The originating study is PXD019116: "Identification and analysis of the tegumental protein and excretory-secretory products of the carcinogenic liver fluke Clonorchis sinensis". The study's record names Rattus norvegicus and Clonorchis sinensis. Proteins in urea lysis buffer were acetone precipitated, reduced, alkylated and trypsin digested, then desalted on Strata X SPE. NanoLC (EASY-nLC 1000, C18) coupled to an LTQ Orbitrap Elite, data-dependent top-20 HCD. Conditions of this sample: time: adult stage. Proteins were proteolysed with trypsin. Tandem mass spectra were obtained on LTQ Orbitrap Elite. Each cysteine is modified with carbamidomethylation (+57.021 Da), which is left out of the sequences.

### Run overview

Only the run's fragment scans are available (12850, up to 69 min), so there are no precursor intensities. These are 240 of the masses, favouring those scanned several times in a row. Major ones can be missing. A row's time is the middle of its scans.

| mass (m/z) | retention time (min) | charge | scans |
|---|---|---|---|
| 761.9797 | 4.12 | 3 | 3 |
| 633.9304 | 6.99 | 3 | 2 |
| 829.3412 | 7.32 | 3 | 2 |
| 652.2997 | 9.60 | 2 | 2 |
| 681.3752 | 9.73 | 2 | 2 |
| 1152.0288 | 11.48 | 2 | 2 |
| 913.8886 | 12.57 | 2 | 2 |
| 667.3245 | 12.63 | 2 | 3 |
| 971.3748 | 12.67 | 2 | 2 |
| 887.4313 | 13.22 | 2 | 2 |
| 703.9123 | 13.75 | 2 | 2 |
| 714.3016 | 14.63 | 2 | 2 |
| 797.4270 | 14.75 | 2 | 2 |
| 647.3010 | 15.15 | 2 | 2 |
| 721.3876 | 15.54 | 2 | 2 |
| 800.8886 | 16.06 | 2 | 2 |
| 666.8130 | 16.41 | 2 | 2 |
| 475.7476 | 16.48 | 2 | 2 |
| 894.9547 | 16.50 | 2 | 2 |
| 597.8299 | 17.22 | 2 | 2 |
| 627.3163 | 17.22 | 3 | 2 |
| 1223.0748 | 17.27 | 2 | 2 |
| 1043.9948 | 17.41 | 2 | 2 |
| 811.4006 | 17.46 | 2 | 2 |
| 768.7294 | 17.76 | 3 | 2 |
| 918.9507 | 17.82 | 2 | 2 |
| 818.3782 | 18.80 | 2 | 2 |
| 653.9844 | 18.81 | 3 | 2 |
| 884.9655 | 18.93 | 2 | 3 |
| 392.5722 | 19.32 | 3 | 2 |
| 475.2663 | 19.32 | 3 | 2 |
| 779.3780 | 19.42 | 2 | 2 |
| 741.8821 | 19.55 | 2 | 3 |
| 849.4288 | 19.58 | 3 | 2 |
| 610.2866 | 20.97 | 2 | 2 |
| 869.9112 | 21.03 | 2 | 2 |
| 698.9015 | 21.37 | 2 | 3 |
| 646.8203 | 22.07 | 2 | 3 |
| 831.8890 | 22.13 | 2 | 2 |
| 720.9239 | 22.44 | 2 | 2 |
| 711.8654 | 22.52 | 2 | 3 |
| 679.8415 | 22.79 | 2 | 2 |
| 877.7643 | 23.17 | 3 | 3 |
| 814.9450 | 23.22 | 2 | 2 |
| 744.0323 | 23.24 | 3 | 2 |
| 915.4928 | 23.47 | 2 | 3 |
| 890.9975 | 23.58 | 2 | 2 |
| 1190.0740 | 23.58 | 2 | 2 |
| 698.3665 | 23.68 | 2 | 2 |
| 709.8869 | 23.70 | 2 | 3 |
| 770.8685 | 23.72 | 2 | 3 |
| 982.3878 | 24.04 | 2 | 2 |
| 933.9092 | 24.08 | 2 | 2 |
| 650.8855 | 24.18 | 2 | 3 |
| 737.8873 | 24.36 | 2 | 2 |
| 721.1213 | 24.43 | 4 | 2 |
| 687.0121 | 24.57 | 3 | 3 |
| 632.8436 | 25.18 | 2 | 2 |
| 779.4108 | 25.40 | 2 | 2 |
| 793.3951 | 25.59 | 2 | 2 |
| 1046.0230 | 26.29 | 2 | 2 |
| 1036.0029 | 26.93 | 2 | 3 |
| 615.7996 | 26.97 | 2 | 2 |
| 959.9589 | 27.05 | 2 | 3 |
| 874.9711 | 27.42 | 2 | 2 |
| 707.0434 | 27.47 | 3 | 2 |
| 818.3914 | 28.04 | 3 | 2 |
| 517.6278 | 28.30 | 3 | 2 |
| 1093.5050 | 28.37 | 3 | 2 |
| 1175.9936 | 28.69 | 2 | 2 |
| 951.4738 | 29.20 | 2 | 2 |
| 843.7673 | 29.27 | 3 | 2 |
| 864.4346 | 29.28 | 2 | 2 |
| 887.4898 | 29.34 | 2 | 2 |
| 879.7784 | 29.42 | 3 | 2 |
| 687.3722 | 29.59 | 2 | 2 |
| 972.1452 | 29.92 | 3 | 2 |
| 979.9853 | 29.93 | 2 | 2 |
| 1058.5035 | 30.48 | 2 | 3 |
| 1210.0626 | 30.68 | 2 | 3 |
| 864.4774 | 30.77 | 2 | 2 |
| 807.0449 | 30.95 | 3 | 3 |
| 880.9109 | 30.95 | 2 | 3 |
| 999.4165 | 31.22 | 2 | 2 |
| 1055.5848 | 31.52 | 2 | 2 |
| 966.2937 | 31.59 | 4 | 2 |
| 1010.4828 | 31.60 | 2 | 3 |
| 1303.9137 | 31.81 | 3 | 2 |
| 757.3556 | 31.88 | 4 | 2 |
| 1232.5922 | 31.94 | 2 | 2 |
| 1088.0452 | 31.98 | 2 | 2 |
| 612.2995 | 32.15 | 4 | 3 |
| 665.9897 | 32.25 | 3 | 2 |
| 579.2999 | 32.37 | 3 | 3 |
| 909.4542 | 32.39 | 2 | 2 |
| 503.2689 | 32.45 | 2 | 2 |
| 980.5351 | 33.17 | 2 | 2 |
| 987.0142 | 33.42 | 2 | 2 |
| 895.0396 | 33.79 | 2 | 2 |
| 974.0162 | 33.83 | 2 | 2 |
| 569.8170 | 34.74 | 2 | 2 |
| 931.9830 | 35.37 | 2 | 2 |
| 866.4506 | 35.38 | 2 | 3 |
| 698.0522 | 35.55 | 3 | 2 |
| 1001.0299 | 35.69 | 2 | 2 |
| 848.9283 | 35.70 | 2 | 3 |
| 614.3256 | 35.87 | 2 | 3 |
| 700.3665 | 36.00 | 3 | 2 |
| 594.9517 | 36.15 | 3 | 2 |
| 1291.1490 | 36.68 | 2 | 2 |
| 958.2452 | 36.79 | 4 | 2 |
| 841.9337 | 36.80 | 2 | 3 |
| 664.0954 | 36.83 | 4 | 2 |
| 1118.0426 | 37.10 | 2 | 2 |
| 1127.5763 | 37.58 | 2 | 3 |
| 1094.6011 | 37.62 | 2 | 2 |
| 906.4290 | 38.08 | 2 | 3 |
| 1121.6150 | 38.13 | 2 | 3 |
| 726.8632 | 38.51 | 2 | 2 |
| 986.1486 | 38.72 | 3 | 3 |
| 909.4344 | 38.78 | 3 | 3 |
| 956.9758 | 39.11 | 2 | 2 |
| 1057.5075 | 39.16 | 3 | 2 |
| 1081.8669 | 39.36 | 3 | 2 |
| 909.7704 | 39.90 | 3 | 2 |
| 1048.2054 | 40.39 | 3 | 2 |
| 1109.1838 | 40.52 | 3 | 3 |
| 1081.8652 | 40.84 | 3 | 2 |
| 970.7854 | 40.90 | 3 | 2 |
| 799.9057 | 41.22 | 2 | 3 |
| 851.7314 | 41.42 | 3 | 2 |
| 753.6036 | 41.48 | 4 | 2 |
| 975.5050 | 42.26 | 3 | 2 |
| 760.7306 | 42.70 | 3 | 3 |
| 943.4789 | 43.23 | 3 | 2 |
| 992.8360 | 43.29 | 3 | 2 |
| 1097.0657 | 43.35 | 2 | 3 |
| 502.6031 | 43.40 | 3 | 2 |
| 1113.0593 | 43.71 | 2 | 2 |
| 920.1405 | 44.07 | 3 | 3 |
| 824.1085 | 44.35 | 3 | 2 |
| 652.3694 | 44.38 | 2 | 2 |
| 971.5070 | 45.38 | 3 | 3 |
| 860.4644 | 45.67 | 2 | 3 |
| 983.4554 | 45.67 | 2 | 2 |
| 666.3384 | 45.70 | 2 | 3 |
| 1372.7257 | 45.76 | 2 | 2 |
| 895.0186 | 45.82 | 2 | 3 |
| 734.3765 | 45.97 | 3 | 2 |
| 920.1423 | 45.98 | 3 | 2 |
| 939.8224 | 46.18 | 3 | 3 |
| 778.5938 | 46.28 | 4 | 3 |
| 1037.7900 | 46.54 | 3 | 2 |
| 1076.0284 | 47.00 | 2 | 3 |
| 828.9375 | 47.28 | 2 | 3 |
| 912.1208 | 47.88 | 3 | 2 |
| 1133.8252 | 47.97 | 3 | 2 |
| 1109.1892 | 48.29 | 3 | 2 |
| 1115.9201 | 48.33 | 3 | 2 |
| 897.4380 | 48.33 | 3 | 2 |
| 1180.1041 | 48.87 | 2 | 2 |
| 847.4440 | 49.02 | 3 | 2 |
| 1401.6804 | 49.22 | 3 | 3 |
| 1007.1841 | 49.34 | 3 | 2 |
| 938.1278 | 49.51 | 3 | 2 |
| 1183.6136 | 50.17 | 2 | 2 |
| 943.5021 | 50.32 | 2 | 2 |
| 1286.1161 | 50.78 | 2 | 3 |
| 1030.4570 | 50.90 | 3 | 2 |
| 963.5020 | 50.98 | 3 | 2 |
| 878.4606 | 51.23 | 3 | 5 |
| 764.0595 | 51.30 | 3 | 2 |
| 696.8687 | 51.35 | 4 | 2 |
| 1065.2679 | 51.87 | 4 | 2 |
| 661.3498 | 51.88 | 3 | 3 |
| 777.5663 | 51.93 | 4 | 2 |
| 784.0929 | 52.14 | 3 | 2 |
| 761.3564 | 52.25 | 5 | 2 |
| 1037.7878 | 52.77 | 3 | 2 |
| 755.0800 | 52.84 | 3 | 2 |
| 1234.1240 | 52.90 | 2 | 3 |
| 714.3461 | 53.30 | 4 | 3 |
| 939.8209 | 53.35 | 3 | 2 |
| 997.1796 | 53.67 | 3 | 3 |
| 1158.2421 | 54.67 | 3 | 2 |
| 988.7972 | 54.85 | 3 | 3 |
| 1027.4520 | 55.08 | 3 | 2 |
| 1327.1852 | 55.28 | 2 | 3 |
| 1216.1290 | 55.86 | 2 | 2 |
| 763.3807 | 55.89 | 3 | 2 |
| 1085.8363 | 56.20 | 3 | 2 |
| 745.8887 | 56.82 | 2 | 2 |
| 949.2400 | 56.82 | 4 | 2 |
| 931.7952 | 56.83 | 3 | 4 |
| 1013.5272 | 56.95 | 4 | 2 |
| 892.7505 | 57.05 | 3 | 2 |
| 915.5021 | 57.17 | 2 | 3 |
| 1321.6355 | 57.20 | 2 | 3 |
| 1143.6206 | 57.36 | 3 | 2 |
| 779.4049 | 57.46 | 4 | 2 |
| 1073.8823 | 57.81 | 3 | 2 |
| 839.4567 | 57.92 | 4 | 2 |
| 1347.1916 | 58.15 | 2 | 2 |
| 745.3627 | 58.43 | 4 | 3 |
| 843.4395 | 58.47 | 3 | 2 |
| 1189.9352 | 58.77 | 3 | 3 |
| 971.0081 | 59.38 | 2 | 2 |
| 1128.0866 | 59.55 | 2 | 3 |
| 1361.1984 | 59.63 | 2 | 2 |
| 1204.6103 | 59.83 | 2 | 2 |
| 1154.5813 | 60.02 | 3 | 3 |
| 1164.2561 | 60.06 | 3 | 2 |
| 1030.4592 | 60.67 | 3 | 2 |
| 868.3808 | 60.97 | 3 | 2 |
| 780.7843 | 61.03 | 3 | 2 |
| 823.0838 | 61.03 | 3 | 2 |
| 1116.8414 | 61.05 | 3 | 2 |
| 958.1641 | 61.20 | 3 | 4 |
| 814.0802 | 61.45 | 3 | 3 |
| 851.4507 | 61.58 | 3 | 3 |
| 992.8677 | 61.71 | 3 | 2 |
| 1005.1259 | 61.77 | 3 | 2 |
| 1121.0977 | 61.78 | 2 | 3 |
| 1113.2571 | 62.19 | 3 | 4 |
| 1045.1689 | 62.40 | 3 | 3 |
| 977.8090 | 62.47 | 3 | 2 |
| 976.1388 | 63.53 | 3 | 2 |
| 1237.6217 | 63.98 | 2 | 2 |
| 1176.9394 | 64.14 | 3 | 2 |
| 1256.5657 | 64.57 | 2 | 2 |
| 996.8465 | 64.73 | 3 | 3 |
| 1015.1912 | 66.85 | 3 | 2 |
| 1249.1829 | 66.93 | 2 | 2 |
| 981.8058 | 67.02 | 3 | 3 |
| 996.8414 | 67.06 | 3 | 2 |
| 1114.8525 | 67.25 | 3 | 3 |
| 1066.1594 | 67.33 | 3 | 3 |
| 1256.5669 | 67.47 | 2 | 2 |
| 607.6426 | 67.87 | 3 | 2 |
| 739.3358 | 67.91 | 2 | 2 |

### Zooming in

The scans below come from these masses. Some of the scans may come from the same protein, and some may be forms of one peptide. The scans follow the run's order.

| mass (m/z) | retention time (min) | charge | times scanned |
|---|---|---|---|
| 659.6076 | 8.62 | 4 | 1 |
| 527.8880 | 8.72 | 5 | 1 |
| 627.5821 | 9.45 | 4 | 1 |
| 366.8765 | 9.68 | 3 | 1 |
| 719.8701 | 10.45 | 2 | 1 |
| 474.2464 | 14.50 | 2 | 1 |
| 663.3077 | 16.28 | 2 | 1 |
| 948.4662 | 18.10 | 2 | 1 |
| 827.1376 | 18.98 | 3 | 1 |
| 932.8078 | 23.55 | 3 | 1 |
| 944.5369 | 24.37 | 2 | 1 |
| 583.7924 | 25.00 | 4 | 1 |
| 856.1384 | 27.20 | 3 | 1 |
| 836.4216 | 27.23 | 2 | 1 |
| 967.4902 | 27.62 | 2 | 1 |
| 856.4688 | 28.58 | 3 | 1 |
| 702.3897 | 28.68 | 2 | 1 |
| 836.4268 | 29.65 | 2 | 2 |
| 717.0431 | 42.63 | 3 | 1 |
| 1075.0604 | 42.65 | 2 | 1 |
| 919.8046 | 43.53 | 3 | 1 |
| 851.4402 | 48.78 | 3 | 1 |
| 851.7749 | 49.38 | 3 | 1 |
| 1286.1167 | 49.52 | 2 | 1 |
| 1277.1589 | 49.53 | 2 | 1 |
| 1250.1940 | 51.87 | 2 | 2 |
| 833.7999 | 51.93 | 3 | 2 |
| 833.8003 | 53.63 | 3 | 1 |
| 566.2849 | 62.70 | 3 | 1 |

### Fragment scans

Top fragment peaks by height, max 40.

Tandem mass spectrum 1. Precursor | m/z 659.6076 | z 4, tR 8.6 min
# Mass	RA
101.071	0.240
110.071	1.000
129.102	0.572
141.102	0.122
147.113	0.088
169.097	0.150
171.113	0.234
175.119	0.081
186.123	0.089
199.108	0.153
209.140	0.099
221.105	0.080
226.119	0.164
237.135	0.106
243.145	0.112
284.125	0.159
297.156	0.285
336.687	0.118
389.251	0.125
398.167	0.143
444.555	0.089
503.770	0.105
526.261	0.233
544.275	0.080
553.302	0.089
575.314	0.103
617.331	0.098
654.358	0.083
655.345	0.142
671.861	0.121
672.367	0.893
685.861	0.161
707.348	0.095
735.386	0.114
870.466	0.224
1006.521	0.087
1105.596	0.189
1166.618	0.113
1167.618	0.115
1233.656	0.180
Fragment matches: {"110.071": "imm(H)", "672.367": "y6", "129.102": "y1-H2O", "297.156": "internal PAQ", "101.071": "imm(Q)", "526.261": "internal PGENK", "870.466": "y8", "1105.596": "b11", "1233.656": "b12", "226.119": "internal QP", "685.861": "b13^2", "284.125": "internal PGE", "199.108": "b2-NH3", "169.097": "internal PA", "398.167": "internal PGEN", "655.345": "b19^3", "389.251": "y3", "141.102": "internal PA-CO", "336.687": "y6^2", "1167.618": "y11 13C", "1166.618": "y11", "243.145": "internal NK", "237.135": "internal HV", "503.770": "b10^2", "575.314": "y5", "209.140": "internal HV-CO", "617.331": "b12^2", "553.302": "b11^2", "147.113": "y1", "1006.521": "b10", "654.358": "y6-H2O"}
Rank 1: KSPIHTVDAGVQHVPAQPTPGENKK (confidence 0.90)
From: Desmoplakin SH3 domain-containing protein (CLF_110325, G7YKJ4)

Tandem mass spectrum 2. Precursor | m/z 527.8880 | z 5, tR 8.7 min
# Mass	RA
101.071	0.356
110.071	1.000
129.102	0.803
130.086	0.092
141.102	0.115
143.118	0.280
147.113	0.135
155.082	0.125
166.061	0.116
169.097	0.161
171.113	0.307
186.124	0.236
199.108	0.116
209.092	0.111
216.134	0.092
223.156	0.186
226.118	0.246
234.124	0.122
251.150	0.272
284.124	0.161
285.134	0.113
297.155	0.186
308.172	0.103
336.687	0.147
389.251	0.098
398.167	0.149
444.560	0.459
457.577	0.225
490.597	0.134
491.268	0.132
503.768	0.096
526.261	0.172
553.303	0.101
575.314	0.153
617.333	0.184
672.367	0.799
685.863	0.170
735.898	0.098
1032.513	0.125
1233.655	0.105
Same neutral mass as scan 1, in a different charge state and at about the same time. Recurring here: that scan's b12, b12^2, b13^2, y1, y3, y5, y6 and y6^2.
Fragment matches: {"110.071": "imm(H)", "129.102": "y1-H2O", "672.367": "y6", "101.071": "imm(Q)", "251.150": "internal IH", "226.118": "internal QP", "457.577": "b13^3", "223.156": "internal IH-CO", "297.155": "internal PAQ", "617.333": "b12^2", "526.261": "internal PGENK", "685.863": "b13^2", "284.124": "internal PGE", "169.097": "internal PA", "575.314": "y5", "398.167": "internal PGEN", "336.687": "y6^2", "147.113": "y1", "490.597": "b14^3", "155.082": "internal PG", "199.108": "b2-NH3", "141.102": "internal PA-CO", "1233.655": "b12", "553.303": "b11^2", "389.251": "y3", "503.768": "b10^2", "216.134": "b2", "130.086": "y1-NH3"}
Rank 1: KSPIHTVDAGVQHVPAQPTPGENKK (confidence 0.90)
From: Desmoplakin SH3 domain-containing protein (CLF_110325, G7YKJ4)

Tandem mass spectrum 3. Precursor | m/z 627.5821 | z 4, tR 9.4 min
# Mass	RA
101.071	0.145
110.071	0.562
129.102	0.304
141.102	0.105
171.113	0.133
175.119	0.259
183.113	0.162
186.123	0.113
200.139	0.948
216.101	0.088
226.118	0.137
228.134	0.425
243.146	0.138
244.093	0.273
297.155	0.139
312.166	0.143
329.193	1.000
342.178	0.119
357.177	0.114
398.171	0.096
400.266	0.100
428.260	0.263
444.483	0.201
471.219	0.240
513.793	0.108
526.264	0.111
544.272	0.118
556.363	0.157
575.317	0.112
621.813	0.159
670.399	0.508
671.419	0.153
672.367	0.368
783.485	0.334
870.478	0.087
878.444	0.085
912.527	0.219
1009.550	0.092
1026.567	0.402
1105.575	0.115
Compared with scan 1, the neutral mass is about 128.10 Da lighter. Recurring here: that scan's y5, y6 and y8. Moved by the same mass, divided by the ion's charge: that scan's b12 to 1105.575 (b11 here), b13^2 to 621.813 (b12^2 here).
Fragment matches: {"110.071": "imm(H)", "672.367": "y6", "129.102": "y1-H2O", "621.813": "b12^2", "101.071": "imm(Q)", "544.272": "b11-H2O^2", "1105.575": "b11", "575.317": "y5", "870.478": "y8", "878.444": "b9"}
Rank 1: SPIHTVDAGVQHVPAQPTPGENKK (confidence 0.90)
From: Desmoplakin SH3 domain-containing protein (CLF_110325, G7YKJ4)

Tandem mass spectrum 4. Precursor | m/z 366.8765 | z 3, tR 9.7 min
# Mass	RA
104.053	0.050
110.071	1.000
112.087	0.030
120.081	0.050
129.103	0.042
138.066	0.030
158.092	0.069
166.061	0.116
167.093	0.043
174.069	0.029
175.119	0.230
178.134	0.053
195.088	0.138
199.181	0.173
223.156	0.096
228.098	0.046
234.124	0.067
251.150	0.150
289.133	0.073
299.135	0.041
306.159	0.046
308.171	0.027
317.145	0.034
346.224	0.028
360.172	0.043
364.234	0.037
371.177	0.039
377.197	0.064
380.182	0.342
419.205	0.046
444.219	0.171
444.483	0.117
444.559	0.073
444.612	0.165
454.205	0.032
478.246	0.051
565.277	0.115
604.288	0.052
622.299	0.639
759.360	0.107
Fragment matches: {"110.071": "imm(H)", "622.299": "y6", "380.182": "y7^2", "175.119": "y1", "199.181": "a2", "251.150": "internal LH", "195.088": "internal HG", "565.277": "y5", "759.360": "y7", "223.156": "internal LH-CO", "289.133": "y2-NH3", "158.092": "y1-NH3", "377.197": "y3", "604.288": "y6-H2O", "478.246": "y4", "104.053": "imm(M)", "306.159": "y2", "360.172": "y3-NH3", "167.093": "internal HG-CO", "371.177": "y7-H2O^2", "364.234": "internal LLH", "317.145": "internal GSTA", "112.087": "imm(R-NH3)", "308.171": "internal LHG"}
Rank 1: LLLHGSTAMR (confidence 0.99)
From: Surface membrane antigen (TMA2, F2VT67)

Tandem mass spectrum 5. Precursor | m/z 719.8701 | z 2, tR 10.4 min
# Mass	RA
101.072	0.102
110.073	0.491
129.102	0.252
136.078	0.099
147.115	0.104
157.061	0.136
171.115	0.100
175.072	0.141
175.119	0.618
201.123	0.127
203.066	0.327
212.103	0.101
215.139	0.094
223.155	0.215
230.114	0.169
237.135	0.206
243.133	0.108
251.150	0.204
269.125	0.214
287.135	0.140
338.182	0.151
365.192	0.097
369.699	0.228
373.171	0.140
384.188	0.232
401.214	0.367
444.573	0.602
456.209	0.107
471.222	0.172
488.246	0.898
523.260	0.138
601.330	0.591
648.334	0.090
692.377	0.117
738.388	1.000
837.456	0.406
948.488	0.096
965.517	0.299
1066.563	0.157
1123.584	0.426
Fragment matches: {"738.388": "y6", "488.246": "y4", "175.119": "y1", "601.330": "y5", "110.073": "imm(H)", "1123.584": "y10", "837.456": "y7", "401.214": "y3", "203.066": "b2", "965.517": "y8", "384.188": "y3-NH3", "369.699": "y6^2", "223.155": "internal HI-CO", "237.135": "internal VH", "251.150": "internal HI", "471.222": "y4-NH3", "230.114": "internal TQ", "1066.563": "y9", "338.182": "internal HIS", "175.072": "a2", "287.135": "y2-NH3", "373.171": "b4", "201.123": "internal IS", "456.209": "b5-H2O", "212.103": "internal TQ-H2O", "365.192": "internal QVH", "948.488": "y8-NH3"}
Rank 1: SDIGTQVHISPER (confidence 0.99)
From: Desmoplakin SH3 domain-containing protein (CLF_110325, G7YKJ4)

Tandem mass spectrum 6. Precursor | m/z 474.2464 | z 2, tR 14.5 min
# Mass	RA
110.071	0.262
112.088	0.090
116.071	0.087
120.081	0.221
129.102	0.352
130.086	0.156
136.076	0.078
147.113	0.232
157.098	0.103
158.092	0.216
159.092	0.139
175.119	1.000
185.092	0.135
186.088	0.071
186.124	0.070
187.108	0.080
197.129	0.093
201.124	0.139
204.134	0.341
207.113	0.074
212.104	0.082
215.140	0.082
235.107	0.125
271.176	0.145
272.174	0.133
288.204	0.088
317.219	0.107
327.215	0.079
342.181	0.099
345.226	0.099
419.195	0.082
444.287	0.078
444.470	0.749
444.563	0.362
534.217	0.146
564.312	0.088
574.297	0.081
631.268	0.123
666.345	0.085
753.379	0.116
Fragment matches: {"129.102": "y1-H2O", "204.134": "y2", "147.113": "y1", "120.081": "imm(F)", "130.086": "y1-NH3", "534.217": "internal PSFSD", "631.268": "b6", "753.379": "y7", "317.219": "y3", "666.345": "y6", "419.195": "internal PSFS", "187.108": "y2-NH3", "186.124": "y2-H2O"}
Rank 1: PPSFSDLGK (confidence 0.99)
From: Voltage-dependent anion channel protein 2 (CLF_100932, G7Y4K3)

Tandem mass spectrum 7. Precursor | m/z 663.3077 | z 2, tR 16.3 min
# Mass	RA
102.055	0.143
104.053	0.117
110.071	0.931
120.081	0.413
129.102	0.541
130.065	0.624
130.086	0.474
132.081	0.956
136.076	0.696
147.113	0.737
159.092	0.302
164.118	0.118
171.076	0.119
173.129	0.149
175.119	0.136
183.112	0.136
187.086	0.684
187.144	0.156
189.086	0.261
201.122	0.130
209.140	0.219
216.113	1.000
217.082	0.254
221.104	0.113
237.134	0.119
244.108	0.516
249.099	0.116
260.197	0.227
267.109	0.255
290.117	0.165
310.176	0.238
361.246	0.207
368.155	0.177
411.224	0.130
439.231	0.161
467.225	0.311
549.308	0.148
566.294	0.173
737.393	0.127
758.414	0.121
Fragment matches: {"216.113": "a2", "147.113": "y1", "129.102": "y1-H2O", "244.108": "b2", "130.086": "y1-NH3", "159.092": "imm(W)", "260.197": "y2", "361.246": "y3", "290.117": "internal TGM", "549.308": "y5", "102.055": "imm(E)", "737.393": "y7", "104.053": "imm(M)"}
Rank 1: GWSEESTGMTLK (confidence 0.99)
From: Surface membrane antigen (TMA2, F2VT67)

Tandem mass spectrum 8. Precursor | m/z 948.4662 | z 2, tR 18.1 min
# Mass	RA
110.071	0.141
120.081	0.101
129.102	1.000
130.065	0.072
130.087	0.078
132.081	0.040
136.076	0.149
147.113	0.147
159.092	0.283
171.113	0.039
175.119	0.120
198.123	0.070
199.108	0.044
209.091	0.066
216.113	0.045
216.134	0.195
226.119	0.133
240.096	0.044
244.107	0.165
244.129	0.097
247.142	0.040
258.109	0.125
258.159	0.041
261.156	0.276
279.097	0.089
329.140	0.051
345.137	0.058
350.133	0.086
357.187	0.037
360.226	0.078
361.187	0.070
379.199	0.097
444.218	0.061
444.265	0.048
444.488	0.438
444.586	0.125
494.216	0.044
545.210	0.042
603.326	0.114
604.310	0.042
Fragment matches: {"129.102": "y1-H2O", "159.092": "imm(W)", "261.156": "y2", "216.134": "b2", "136.076": "imm(Y)", "147.113": "y1", "258.109": "internal DAA", "603.326": "y5", "379.199": "b3", "244.129": "y2-NH3", "350.133": "internal YDA", "130.087": "y1-NH3", "360.226": "y3", "198.123": "b2-H2O", "361.187": "b3-H2O", "199.108": "b2-NH3"}
Rank 1: SKYDAASEQEAIGWVNK (confidence 0.90)
From: Myophilin (CSKR_111151, A0A8T1MXR2)

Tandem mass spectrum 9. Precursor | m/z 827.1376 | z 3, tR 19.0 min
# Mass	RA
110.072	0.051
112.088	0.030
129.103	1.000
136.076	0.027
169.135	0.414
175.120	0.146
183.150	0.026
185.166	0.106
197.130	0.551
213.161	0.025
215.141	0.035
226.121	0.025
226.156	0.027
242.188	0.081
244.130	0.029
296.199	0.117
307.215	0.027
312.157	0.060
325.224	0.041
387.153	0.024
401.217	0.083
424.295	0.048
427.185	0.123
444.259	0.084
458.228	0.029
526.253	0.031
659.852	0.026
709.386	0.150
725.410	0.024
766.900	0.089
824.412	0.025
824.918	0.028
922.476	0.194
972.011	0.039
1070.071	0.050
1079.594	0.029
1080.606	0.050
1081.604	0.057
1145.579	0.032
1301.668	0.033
Fragment matches: {"922.476": "y17^2", "709.386": "y13^2", "175.120": "y1", "427.185": "internal PVDD", "296.199": "internal PVV", "185.166": "a2", "766.900": "y14^2", "444.259": "y4", "312.157": "internal PVD", "1070.071": "y20^2", "424.295": "internal KPVV", "325.224": "internal KPV", "972.011": "y18^2", "1301.668": "y12-NH3", "1145.579": "y10-NH3", "526.253": "internal PVDDV", "112.088": "imm(R-NH3)", "824.918": "y15^2 13C", "136.076": "imm(Y)", "659.852": "y12^2", "824.412": "y15^2", "213.161": "b2", "387.153": "internal DDVG", "725.410": "y7-NH3"}
Rank 1: VLKPVVPVDDVGVQYEAARPTAR (confidence 0.90)
From: Desmoplakin SH3 domain-containing protein (CLF_110325, G7YKJ4)

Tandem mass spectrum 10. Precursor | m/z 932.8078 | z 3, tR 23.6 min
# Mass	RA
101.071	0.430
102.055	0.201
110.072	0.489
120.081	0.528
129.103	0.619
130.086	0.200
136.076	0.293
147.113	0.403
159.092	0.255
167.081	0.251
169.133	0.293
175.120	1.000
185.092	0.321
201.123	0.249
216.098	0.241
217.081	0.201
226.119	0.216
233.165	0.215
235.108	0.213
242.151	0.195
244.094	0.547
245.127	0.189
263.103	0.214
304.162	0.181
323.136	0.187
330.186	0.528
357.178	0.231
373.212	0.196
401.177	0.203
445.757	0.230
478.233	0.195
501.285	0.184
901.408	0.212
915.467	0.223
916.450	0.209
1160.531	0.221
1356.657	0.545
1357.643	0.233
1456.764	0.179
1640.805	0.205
Fragment matches: {"175.120": "y1", "1356.657": "y11", "110.072": "imm(H)", "101.071": "a1", "136.076": "imm(Y)", "357.178": "internal DIQ", "1160.531": "y9", "916.450": "b8", "102.055": "imm(E)", "304.162": "y2"}
Rank 1: QTQTDIQTLQPSVPVDEVNVHYER (confidence 0.60)
From: Desmoplakin SH3 domain-containing protein (CLF_110325, G7YKJ4), if the peptide is right

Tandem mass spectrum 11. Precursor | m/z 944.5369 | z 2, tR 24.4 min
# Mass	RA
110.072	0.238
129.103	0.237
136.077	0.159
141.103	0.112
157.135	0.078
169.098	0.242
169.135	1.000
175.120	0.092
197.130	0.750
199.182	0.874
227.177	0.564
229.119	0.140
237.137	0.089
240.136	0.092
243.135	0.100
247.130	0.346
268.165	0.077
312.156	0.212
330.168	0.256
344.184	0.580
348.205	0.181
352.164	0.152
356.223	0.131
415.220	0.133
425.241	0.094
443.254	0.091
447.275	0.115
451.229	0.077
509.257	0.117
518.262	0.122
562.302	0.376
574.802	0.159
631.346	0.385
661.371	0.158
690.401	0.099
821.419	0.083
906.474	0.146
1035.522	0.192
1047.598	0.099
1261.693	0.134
Fragment matches: {"169.135": "internal PV-CO", "199.182": "a2", "197.130": "internal PV", "344.184": "y3", "227.177": "b2", "631.346": "b11^2", "562.302": "internal PLHVD", "247.130": "y2", "330.168": "internal LES", "169.098": "internal AP", "110.072": "imm(H)", "312.156": "internal LES-H2O", "348.205": "internal PLH", "661.371": "internal PLHVDV", "352.164": "internal HVD", "229.119": "y2-H2O", "1261.693": "b11", "415.220": "y4", "356.223": "b3", "447.275": "internal PLHV", "141.103": "internal AP-CO", "243.135": "internal LE", "1047.598": "b9", "425.241": "b4-H2O", "443.254": "b4", "237.137": "internal HV", "268.165": "internal APV"}
Rank 1: LLESEKPLHVDVIAPVE (confidence 0.99)
From: Desmoplakin SH3 domain-containing protein (CLF_110325, G7YKJ4)

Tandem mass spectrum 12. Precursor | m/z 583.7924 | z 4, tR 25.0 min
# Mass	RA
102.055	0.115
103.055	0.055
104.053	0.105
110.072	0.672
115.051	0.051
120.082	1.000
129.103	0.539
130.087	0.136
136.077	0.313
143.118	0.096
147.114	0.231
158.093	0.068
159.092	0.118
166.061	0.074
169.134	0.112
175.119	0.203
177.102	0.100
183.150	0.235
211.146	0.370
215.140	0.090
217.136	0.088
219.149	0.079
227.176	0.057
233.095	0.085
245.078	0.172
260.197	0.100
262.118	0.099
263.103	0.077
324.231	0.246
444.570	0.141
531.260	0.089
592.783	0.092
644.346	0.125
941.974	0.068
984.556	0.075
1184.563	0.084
Fragment matches: none
Rank 1: unidentified

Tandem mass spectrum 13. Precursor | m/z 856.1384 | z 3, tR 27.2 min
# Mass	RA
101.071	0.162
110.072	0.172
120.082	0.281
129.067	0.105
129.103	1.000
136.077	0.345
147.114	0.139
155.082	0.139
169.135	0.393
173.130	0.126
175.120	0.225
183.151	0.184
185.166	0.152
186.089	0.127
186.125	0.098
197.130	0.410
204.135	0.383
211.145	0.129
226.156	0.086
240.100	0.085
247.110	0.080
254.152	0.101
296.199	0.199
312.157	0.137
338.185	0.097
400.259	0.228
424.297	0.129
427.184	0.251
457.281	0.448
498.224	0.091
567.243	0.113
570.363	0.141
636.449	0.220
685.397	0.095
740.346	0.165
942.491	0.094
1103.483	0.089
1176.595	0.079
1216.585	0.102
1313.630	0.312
Fragment matches: {"129.103": "y1-H2O", "457.281": "y5", "204.135": "y2", "136.077": "imm(Y)", "427.184": "internal PVDD", "400.259": "y4", "636.449": "b6", "296.199": "internal PVV", "101.071": "imm(Q)", "185.166": "a2", "570.363": "y6", "147.114": "y1", "312.157": "internal PVD", "211.145": "b4-NH3^2", "424.297": "internal KPVV", "1216.585": "y11-NH3", "254.152": "internal GPV", "186.125": "y2-H2O", "685.397": "y7", "942.491": "y9", "498.224": "internal PVDDA"}
Rank 1: VLKPVVPVDDASIQYEQDIGPVGK (confidence 0.90)
From: Desmoplakin SH3 domain-containing protein (CLF_110325, G7YKJ4)

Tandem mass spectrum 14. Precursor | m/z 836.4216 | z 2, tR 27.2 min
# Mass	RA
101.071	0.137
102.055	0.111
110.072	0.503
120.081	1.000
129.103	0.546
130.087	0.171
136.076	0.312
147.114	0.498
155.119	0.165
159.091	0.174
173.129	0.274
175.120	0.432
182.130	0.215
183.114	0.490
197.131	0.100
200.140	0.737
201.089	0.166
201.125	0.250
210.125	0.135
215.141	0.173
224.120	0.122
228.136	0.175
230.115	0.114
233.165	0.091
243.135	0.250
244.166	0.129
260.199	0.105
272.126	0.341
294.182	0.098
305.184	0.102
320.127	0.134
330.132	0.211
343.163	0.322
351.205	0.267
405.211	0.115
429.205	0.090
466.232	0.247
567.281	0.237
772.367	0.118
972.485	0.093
Fragment matches: {"120.081": "imm(F)", "200.140": "a2", "129.103": "y1-H2O", "147.114": "y1", "351.205": "y3", "466.232": "y4", "567.281": "y5", "228.136": "b2", "130.087": "y1-NH3", "101.071": "a1", "210.125": "b2-H2O", "320.127": "internal FDG", "294.182": "y2"}
Rank 1: QVFDGLSSASITN[+0.9840]GFK (confidence 0.90)
From: Voltage-dependent anion channel protein 2 (CLF_100932, G7Y4K3)

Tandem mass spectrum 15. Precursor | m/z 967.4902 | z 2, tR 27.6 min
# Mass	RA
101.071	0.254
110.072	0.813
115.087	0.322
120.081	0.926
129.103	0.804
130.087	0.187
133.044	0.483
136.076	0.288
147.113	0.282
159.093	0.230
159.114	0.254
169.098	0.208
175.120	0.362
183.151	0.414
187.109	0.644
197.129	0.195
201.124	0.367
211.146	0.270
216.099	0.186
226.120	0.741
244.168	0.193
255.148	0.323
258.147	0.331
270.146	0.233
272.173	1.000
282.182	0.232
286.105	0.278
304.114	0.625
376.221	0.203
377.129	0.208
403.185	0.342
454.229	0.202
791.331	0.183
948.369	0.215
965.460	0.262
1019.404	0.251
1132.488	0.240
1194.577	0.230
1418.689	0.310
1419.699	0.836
Fragment matches: {"272.173": "y2", "120.081": "imm(F)", "187.109": "b2", "304.114": "internal STD", "175.120": "y1", "403.185": "b4", "255.148": "y2-NH3", "1418.689": "y12", "286.105": "internal STD-H2O", "101.071": "imm(Q)", "159.114": "a2", "270.146": "b3-H2O", "169.098": "b2-H2O", "454.229": "internal DIPQ"}
Rank 1: VSTDIPQLDFSTQTEPR (confidence 0.90)
From: Desmoplakin SH3 domain-containing protein (CLF_110325, G7YKJ4)

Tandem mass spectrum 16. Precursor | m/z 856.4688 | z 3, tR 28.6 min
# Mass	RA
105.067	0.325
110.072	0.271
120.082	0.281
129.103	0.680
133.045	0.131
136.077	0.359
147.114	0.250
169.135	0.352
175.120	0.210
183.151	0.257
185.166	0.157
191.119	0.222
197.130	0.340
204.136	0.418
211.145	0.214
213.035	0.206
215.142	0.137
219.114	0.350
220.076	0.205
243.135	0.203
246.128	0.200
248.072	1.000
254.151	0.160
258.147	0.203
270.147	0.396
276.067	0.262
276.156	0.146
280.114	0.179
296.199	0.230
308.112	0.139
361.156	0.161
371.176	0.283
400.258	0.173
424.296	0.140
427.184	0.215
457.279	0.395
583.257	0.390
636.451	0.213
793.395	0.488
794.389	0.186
Fragment matches: {"129.103": "y1-H2O", "204.136": "y2", "457.279": "y5", "136.077": "imm(Y)", "147.114": "y1", "211.145": "b4-NH3^2", "636.451": "b6", "400.258": "y4", "185.166": "a2"}
Rank 1: VLKPVVPVDDASIQYEEDIGPVGK (confidence 0.60)
From: Desmoplakin SH3 domain-containing protein (CLF_110325, G7YKJ4) (or a close relative), if the peptide is right

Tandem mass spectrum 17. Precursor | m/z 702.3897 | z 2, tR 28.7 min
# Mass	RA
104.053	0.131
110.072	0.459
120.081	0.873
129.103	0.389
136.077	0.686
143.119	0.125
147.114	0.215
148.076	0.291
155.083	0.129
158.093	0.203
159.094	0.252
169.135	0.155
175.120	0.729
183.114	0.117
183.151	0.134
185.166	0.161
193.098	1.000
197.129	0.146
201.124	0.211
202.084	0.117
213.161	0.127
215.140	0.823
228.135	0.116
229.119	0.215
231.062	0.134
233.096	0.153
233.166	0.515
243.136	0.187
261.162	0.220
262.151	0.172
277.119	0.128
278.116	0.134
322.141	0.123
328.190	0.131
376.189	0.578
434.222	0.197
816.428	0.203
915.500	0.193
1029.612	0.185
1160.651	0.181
Fragment matches: {"120.081": "imm(F)", "175.120": "y1", "376.189": "b3", "233.166": "a2", "261.162": "b2", "816.428": "y8", "158.093": "y1-NH3", "915.500": "y9", "262.151": "y2", "328.190": "internal DIV"}
Rank 1: FIDIVIGTGPESR (confidence 0.75)
From: Desmoplakin SH3 domain-containing protein (CLF_110325, G7YKJ4), if the peptide is right

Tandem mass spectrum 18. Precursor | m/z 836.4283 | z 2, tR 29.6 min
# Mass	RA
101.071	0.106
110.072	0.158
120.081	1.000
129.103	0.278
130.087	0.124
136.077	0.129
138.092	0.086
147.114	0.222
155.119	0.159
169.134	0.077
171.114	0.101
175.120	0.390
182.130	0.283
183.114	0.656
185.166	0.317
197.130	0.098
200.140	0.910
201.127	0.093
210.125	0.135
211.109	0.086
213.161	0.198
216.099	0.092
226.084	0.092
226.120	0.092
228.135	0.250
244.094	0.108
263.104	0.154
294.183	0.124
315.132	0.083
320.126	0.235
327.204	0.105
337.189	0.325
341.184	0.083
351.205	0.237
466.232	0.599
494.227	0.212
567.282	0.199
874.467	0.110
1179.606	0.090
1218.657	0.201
The same precursor as scan 14, but 2 min later. Recurring here: that scan's b2, y1, y2, y3, y4 and y5.
Fragment matches: {"120.081": "imm(F)", "200.140": "a2", "466.232": "y4", "129.103": "y1-H2O", "228.135": "b2", "351.205": "y3", "320.126": "internal FDG", "147.114": "y1", "567.282": "y5", "263.104": "internal FD", "210.125": "b2-H2O", "294.183": "y2", "130.087": "y1-NH3", "101.071": "a1", "171.114": "internal GL", "211.109": "b2-NH3"}
Rank 1: QVFDGLSSASITN[+0.9840]GFK (confidence 0.90)
From: Voltage-dependent anion channel protein 2 (CLF_100932, G7Y4K3)

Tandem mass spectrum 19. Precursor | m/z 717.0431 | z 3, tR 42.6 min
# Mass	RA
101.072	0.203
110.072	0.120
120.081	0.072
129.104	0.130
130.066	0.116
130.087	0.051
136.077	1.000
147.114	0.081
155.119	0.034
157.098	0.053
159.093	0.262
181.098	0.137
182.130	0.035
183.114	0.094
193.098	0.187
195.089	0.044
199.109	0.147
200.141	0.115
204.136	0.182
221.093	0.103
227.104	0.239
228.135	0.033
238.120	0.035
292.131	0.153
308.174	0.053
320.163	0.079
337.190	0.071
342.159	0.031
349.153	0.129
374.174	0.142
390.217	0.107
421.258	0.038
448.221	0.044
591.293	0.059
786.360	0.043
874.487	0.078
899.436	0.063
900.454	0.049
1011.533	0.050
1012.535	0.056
Fragment matches: {"136.077": "imm(Y)", "159.093": "imm(W)", "227.104": "internal PE", "101.072": "imm(Q)", "193.098": "internal GY-CO", "204.136": "y2", "292.131": "internal YQ", "199.109": "internal PE-CO", "374.174": "internal PEF", "129.104": "a2", "349.153": "internal GYQ", "110.072": "imm(H)", "200.141": "internal QV-CO", "390.217": "y3", "221.093": "internal GY", "147.114": "y1", "320.163": "b3", "874.487": "y8", "120.081": "imm(F)", "591.293": "y5", "308.174": "internal HGL", "157.098": "b2", "130.087": "y1-NH3", "195.089": "internal HG", "448.221": "b4", "421.258": "internal HGLI", "228.135": "internal QV", "342.159": "internal FHG"}
Rank 1: VGYQVPEFAFHGLISNWGK (confidence 0.99)
From: Voltage-dependent anion channel protein 2 (CLF_100932, G7Y4K3)

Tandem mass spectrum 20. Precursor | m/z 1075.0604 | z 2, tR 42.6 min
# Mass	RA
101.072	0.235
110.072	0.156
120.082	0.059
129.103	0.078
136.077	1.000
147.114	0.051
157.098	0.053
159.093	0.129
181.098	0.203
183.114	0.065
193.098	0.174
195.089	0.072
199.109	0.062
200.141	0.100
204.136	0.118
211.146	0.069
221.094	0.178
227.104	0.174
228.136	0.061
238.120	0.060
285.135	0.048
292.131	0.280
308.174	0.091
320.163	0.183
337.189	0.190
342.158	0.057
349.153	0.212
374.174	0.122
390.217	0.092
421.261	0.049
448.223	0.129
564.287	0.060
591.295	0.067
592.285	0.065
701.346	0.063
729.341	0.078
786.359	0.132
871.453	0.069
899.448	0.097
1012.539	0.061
The same neutral mass as scan 19, in a different charge state and at about the same time. Shared peaks include that scan's b2, b3, b4, y1, y2, y3 and y5.
Fragment matches: {"136.077": "imm(Y)", "292.131": "internal YQ", "101.072": "imm(Q)", "349.153": "internal GYQ", "320.163": "b3", "221.094": "internal GY", "227.104": "internal PE", "193.098": "internal GY-CO", "110.072": "imm(H)", "159.093": "imm(W)", "448.223": "b4", "374.174": "internal PEF", "204.136": "y2", "200.141": "internal QV-CO", "390.217": "y3", "308.174": "internal HGL", "129.103": "a2", "729.341": "internal PEFAFH", "195.089": "internal HG", "871.453": "b16-H2O^2", "591.295": "y5", "592.285": "internal PEFAF", "199.109": "internal PE-CO", "228.136": "internal QV", "120.082": "imm(F)", "342.158": "internal FHG", "157.098": "b2", "147.114": "y1", "421.261": "internal HGLI", "285.135": "internal FH"}
Rank 1: VGYQVPEFAFHGLISNWGK (confidence 0.85)
From: Voltage-dependent anion channel protein 2 (CLF_100932, G7Y4K3)

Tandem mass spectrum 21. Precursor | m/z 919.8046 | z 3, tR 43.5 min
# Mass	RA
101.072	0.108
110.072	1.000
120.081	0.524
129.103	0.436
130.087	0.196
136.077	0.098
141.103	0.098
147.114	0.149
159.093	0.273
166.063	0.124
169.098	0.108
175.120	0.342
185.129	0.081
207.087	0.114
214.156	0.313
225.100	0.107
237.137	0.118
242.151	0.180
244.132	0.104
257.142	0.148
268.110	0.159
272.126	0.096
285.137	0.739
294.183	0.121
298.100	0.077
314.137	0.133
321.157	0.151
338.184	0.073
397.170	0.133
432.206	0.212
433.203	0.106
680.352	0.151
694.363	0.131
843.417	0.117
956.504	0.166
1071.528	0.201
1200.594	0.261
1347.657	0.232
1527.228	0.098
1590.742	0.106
Fragment matches: none
Rank 1: unidentified

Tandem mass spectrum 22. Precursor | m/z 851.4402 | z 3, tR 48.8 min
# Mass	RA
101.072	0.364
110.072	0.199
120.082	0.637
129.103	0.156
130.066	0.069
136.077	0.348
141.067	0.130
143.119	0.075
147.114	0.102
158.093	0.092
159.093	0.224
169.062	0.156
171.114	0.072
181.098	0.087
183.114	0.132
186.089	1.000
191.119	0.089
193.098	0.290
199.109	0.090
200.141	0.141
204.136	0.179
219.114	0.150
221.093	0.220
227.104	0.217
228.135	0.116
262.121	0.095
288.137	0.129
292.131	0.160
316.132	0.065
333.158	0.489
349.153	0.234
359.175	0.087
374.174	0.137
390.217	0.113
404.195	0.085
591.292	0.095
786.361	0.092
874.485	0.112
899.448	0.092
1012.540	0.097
Compared with scan 19, this peptide measures about 403.19 Da heavier. Shared peaks include scan 19's y1, y2, y3, y5 and y8.
Fragment matches: {"186.089": "b2", "120.082": "imm(F)", "333.158": "b3", "101.072": "imm(Q)", "136.077": "imm(Y)", "193.098": "internal GY-CO", "349.153": "internal GYQ", "159.093": "imm(W)", "221.093": "internal GY", "227.104": "internal PE", "110.072": "imm(H)", "204.136": "y2", "292.131": "internal YQ", "129.103": "y1-H2O", "169.062": "b2-NH3", "219.114": "internal FA", "200.141": "internal QV-CO", "374.174": "internal PEF", "228.135": "internal QV", "390.217": "y3", "874.485": "y8", "147.114": "y1", "591.292": "y5", "262.121": "internal NF", "158.093": "a2", "199.109": "internal PE-CO", "191.119": "internal FA-CO", "404.195": "b4", "143.119": "internal AV-CO", "171.114": "internal AV", "316.132": "b3-NH3"}
Rank 1: ANFAVGYQVPEFAFHGLISNWGK (confidence 0.90)
From: Voltage-dependent anion channel protein 2 (CLF_100932, G7Y4K3)

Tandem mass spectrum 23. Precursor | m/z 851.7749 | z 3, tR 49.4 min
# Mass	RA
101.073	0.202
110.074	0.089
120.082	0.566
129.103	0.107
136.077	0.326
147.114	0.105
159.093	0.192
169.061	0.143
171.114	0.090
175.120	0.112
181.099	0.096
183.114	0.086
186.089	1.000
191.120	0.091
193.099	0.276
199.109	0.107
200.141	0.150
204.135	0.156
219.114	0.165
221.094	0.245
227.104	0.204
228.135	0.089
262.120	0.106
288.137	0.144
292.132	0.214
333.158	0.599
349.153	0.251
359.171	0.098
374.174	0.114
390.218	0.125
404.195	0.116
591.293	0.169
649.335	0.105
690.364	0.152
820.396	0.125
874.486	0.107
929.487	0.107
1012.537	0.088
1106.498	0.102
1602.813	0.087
Fragment matches: {"186.089": "b2", "333.158": "b3", "120.082": "imm(F)", "136.077": "imm(Y)", "193.099": "internal GY-CO", "349.153": "internal GYQ", "221.094": "internal GY", "292.132": "internal YQ", "227.104": "internal PE", "101.073": "imm(Q)", "159.093": "imm(W)", "591.293": "y5", "219.114": "internal FA", "204.135": "y2", "200.141": "internal QV-CO", "169.061": "b2-NH3", "390.218": "y3", "404.195": "b4", "374.174": "internal PEF", "874.486": "y8", "199.109": "internal PE-CO", "129.103": "y1-H2O", "262.120": "internal NF", "147.114": "y1", "191.120": "internal FA-CO", "171.114": "internal AV", "110.074": "imm(H)", "228.135": "internal QV", "1602.813": "y14"}
Rank 1: ANFAVGYQVPEFAFHGLISNWGK isolated at M+1 (confidence 0.85)
From: Voltage-dependent anion channel protein 2 (CLF_100932, G7Y4K3)

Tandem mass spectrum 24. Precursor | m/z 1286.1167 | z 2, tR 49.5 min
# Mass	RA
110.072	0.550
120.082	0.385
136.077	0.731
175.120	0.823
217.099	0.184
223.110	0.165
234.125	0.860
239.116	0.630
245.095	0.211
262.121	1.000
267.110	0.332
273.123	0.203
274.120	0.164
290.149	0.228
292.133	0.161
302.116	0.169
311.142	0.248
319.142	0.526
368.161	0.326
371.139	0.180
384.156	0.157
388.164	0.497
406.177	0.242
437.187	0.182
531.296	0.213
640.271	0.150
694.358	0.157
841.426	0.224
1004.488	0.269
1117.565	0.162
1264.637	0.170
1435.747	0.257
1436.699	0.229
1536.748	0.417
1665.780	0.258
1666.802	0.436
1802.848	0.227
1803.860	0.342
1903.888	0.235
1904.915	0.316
Fragment matches: none
Rank 1: no reliable match

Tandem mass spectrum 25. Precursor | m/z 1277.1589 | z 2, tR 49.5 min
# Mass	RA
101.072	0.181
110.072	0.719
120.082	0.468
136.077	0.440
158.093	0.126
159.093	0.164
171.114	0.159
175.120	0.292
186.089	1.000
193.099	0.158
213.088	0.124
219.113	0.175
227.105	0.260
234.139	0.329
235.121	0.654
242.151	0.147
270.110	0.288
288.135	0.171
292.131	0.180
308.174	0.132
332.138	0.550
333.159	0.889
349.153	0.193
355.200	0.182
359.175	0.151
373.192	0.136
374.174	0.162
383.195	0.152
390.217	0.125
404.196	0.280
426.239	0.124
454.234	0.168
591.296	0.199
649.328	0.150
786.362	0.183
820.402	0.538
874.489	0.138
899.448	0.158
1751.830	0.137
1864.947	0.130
Fragment matches: {"186.089": "b2", "333.159": "b3", "110.072": "imm(H)", "120.082": "imm(F)", "136.077": "imm(Y)", "404.196": "b4", "227.105": "internal PE", "591.296": "y5", "349.153": "internal GYQ", "101.072": "imm(Q)", "292.131": "internal YQ", "219.113": "internal FA", "454.234": "internal QVPE", "159.093": "imm(W)", "374.174": "internal PEF", "171.114": "internal AV", "874.489": "y8", "373.192": "y3-NH3", "308.174": "internal HGL", "158.093": "a2", "390.217": "y3"}
Rank 1: ANFAVGYQVPEFAFHGLISNWGK isolated at M+1 (confidence 0.70)
From: Voltage-dependent anion channel protein 2 (CLF_100932, G7Y4K3), if the peptide is right

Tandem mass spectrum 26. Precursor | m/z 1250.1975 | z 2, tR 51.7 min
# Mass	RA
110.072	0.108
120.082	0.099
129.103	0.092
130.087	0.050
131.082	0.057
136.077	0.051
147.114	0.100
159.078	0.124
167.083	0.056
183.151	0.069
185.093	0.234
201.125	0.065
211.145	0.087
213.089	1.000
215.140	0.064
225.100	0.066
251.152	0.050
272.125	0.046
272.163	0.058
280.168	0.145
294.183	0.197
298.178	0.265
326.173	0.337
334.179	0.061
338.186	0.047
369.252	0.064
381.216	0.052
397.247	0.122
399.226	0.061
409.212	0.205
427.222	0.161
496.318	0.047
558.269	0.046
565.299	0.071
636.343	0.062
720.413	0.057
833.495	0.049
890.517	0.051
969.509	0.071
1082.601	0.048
Fragment matches: {"326.173": "internal IPD", "298.178": "internal PSL", "409.212": "y3", "294.183": "y2", "427.222": "internal PDIT", "280.168": "internal PSL-H2O", "159.078": "b2", "397.247": "internal PSLV", "110.072": "imm(H)", "147.114": "y1", "120.082": "imm(F)", "129.103": "y1-H2O", "969.509": "y9", "565.299": "y5", "636.343": "y6", "334.179": "internal LGY", "399.226": "internal ITPS", "272.163": "b3", "131.082": "a2", "136.077": "imm(Y)", "130.087": "y1-NH3", "1082.601": "y10", "496.318": "internal PSLVV", "338.186": "internal SHL", "272.125": "internal GVD"}
Rank 1: SAIPDITPSLVVSHLGYLAGVDFK (confidence 0.90)
From: Voltage-dependent anion channel protein 2 (CLF_100932, G7Y4K3)

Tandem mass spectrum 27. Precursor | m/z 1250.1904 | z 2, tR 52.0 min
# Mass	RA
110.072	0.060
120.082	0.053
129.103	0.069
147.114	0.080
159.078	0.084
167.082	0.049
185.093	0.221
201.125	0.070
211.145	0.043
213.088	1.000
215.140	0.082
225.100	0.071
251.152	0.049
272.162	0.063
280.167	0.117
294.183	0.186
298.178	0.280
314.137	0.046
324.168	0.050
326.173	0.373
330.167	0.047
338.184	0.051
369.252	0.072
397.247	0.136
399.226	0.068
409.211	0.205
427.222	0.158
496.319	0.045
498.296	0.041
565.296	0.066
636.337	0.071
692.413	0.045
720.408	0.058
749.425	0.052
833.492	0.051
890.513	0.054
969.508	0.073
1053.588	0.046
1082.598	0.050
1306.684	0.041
Same precursor as scan 26 and at about the same time. Recurring here: that scan's b3, y1, y2, y3, y5, y6, y9 and y10.
Fragment matches: {"326.173": "internal IPD", "298.178": "internal PSL", "409.211": "y3", "294.183": "y2", "427.222": "internal PDIT", "397.247": "internal PSLV", "280.167": "internal PSL-H2O", "159.078": "b2", "147.114": "y1", "969.508": "y9", "636.337": "y6", "129.103": "y1-H2O", "399.226": "internal ITPS", "565.296": "y5", "272.162": "b3", "110.072": "imm(H)", "120.082": "imm(F)", "749.425": "y7", "338.184": "internal SHL", "324.168": "internal VSH", "1082.598": "y10", "330.167": "internal DIT", "496.319": "internal PSLVV", "1306.684": "y12"}
Rank 1: SAIPDITPSLVVSHLGYLAGVDFK (confidence 0.90)
From: Voltage-dependent anion channel protein 2 (CLF_100932, G7Y4K3)

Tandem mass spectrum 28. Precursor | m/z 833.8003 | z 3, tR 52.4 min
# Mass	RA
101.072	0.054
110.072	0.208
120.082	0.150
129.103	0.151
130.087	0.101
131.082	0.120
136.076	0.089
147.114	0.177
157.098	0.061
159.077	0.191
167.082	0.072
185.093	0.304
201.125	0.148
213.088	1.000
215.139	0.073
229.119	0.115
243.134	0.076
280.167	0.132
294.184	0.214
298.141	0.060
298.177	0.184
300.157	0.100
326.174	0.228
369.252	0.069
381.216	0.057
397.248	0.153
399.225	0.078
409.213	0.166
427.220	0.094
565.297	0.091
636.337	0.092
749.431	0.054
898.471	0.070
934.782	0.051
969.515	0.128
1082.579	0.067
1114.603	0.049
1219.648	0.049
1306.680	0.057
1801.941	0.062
The same neutral mass as scan 26, at another charge. The peaks in common include scan 26's b2, y1, y2, y3, y5, y6, y9 and y10.
Fragment matches: {"326.174": "internal IPD", "294.184": "y2", "110.072": "imm(H)", "159.077": "b2", "298.177": "internal PSL", "147.114": "y1", "409.213": "y3", "397.248": "internal PSLV", "129.103": "y1-H2O", "120.082": "imm(F)", "280.167": "internal PSL-H2O", "969.515": "y9", "131.082": "a2", "130.087": "y1-NH3", "427.220": "internal PDIT", "636.337": "y6", "565.297": "y5", "136.076": "imm(Y)", "399.225": "internal ITPS", "1082.579": "y10", "1306.680": "y12", "749.431": "y7", "1114.603": "y21^2", "1219.648": "y11"}
Rank 1: SAIPDITPSLVVSHLGYLAGVDFK (confidence 0.99)
From: Voltage-dependent anion channel protein 2 (CLF_100932, G7Y4K3)

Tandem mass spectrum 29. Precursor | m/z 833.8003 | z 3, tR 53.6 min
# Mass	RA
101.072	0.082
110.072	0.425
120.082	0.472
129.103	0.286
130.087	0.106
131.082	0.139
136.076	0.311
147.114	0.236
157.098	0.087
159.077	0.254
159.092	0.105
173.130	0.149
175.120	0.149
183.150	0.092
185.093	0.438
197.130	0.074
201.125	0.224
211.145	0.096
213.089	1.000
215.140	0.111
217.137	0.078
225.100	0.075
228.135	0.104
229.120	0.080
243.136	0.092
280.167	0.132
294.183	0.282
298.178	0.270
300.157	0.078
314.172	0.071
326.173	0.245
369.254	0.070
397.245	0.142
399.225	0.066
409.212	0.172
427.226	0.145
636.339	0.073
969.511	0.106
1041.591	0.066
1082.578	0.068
The same precursor as scan 28. Shared peaks include scan 28's b2, y1, y2, y3, y6 and y9.
Fragment matches: {"120.082": "imm(F)", "110.072": "imm(H)", "136.076": "imm(Y)", "129.103": "y1-H2O", "294.183": "y2", "298.178": "internal PSL", "159.077": "b2", "326.173": "internal IPD", "147.114": "y1", "409.212": "y3", "397.245": "internal PSLV", "131.082": "a2", "280.167": "internal PSL-H2O", "969.511": "y9", "130.087": "y1-NH3", "228.135": "internal AGV", "636.339": "y6", "399.225": "internal ITPS"}
Rank 1: SAIPDITPSLVVSHLGYLAGVDFK (confidence 0.90)
From: Voltage-dependent anion channel protein 2 (CLF_100932, G7Y4K3)

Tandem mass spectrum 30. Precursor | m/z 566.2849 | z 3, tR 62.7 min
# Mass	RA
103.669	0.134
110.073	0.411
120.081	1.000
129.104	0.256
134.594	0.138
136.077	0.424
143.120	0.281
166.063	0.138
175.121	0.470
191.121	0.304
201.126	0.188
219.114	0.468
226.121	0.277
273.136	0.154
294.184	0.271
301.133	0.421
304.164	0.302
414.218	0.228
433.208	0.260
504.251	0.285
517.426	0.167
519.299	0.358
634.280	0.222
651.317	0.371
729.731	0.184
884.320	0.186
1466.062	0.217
Fragment matches: {"120.081": "imm(F)", "175.121": "y1", "219.114": "internal FA", "136.077": "imm(Y)", "301.133": "b2", "110.073": "imm(H)", "651.317": "y5", "191.121": "internal FA-CO", "304.164": "y2", "504.251": "y4", "433.208": "y3", "414.218": "b3", "273.136": "a2"}
Rank 1: YHLTFGIDVFAEER (confidence 0.99)
From: Surface membrane antigen (TMA2, F2VT67)

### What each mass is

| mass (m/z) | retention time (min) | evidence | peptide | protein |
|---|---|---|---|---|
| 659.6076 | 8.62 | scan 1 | KSPIHTVDAGVQHVPAQPTPGENKK | Desmoplakin SH3 domain-containing protein (G7YKJ4) |
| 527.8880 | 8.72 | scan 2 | KSPIHTVDAGVQHVPAQPTPGENKK | Desmoplakin SH3 domain-containing protein (G7YKJ4) |
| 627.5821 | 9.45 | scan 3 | SPIHTVDAGVQHVPAQPTPGENKK | Desmoplakin SH3 domain-containing protein (G7YKJ4) |
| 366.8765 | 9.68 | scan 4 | LLLHGSTAMR | TMA2 |
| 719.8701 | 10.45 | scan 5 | SDIGTQVHISPER | Desmoplakin SH3 domain-containing protein (G7YKJ4) |
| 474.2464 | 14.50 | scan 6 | PPSFSDLGK | Voltage-dependent anion channel protein 2 (G7Y4K3) |
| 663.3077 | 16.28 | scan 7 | GWSEESTGMTLK | TMA2 |
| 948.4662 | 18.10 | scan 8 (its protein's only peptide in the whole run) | SKYDAASEQEAIGWVNK | Myophilin (A0A8T1MXR2) (rests on one peptide) |
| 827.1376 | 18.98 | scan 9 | VLKPVVPVDDVGVQYEAARPTAR | Desmoplakin SH3 domain-containing protein (G7YKJ4) |
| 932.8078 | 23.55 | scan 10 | QTQTDIQTLQPSVPVDEVNVHYER (uncertain) | Desmoplakin SH3 domain-containing protein (G7YKJ4), if the peptide is right |
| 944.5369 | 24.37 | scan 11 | LLESEKPLHVDVIAPVE | Desmoplakin SH3 domain-containing protein (G7YKJ4) |
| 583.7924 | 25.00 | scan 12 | unassigned | - |
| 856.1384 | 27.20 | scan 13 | VLKPVVPVDDASIQYEQDIGPVGK | Desmoplakin SH3 domain-containing protein (G7YKJ4) |
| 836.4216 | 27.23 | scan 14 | QVFDGLSSASITN[+0.9840]GFK | Voltage-dependent anion channel protein 2 (G7Y4K3) |
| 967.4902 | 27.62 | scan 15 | VSTDIPQLDFSTQTEPR | Desmoplakin SH3 domain-containing protein (G7YKJ4) |
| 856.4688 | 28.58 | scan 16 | VLKPVVPVDDASIQYEEDIGPVGK (uncertain) | Desmoplakin SH3 domain-containing protein (G7YKJ4) (or a close relative), if the peptide is right |
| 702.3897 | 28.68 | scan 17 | FIDIVIGTGPESR (uncertain) | Desmoplakin SH3 domain-containing protein (G7YKJ4), if the peptide is right |
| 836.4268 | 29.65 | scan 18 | QVFDGLSSASITN[+0.9840]GFK | Voltage-dependent anion channel protein 2 (G7Y4K3) |
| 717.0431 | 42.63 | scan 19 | VGYQVPEFAFHGLISNWGK | Voltage-dependent anion channel protein 2 (G7Y4K3) |
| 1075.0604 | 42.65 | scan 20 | VGYQVPEFAFHGLISNWGK | Voltage-dependent anion channel protein 2 (G7Y4K3) |
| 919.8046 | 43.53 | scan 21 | unassigned | - |
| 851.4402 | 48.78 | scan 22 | ANFAVGYQVPEFAFHGLISNWGK | Voltage-dependent anion channel protein 2 (G7Y4K3) |
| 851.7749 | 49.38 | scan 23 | ANFAVGYQVPEFAFHGLISNWGK isolated at M+1 | Voltage-dependent anion channel protein 2 (G7Y4K3) |
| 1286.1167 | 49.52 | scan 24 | unassigned | - |
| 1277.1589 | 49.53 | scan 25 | ANFAVGYQVPEFAFHGLISNWGK isolated at M+1 (uncertain) | Voltage-dependent anion channel protein 2 (G7Y4K3), if the peptide is right |
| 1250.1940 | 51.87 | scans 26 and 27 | SAIPDITPSLVVSHLGYLAGVDFK | Voltage-dependent anion channel protein 2 (G7Y4K3) |
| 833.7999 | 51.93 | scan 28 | SAIPDITPSLVVSHLGYLAGVDFK | Voltage-dependent anion channel protein 2 (G7Y4K3) |
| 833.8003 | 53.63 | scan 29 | SAIPDITPSLVVSHLGYLAGVDFK | Voltage-dependent anion channel protein 2 (G7Y4K3) |
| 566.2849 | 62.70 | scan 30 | YHLTFGIDVFAEER | TMA2 |

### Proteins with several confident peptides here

- Scans 1, 2, 3, 5, 9, 11, 13 and 15: 7 peptides of Desmoplakin SH3 domain-containing protein (CLF_110325, G7YKJ4). These scans cover residues 1718-1734, 2352-2364, 2640-2664, 2899-2921, 3065-3088 and 3836-3852 of its 4930 residues. Scans 10, 16 and 17 may belong here too.
- Scans 4, 7 and 30: 3 peptides of Surface membrane antigen (TMA2, F2VT67). These scans cover residues 99-110 and 144-167 of its 230 residues.
- Scans 6, 14, 18, 19, 20, 22, 23, 26, 27, 28 and 29: 5 peptides of Voltage-dependent anion channel protein 2 (CLF_100932, G7Y4K3). These scans cover residues 65-73, 164-179, 193-216 and 227-249 of its 316 residues. Scan 25 may belong here too.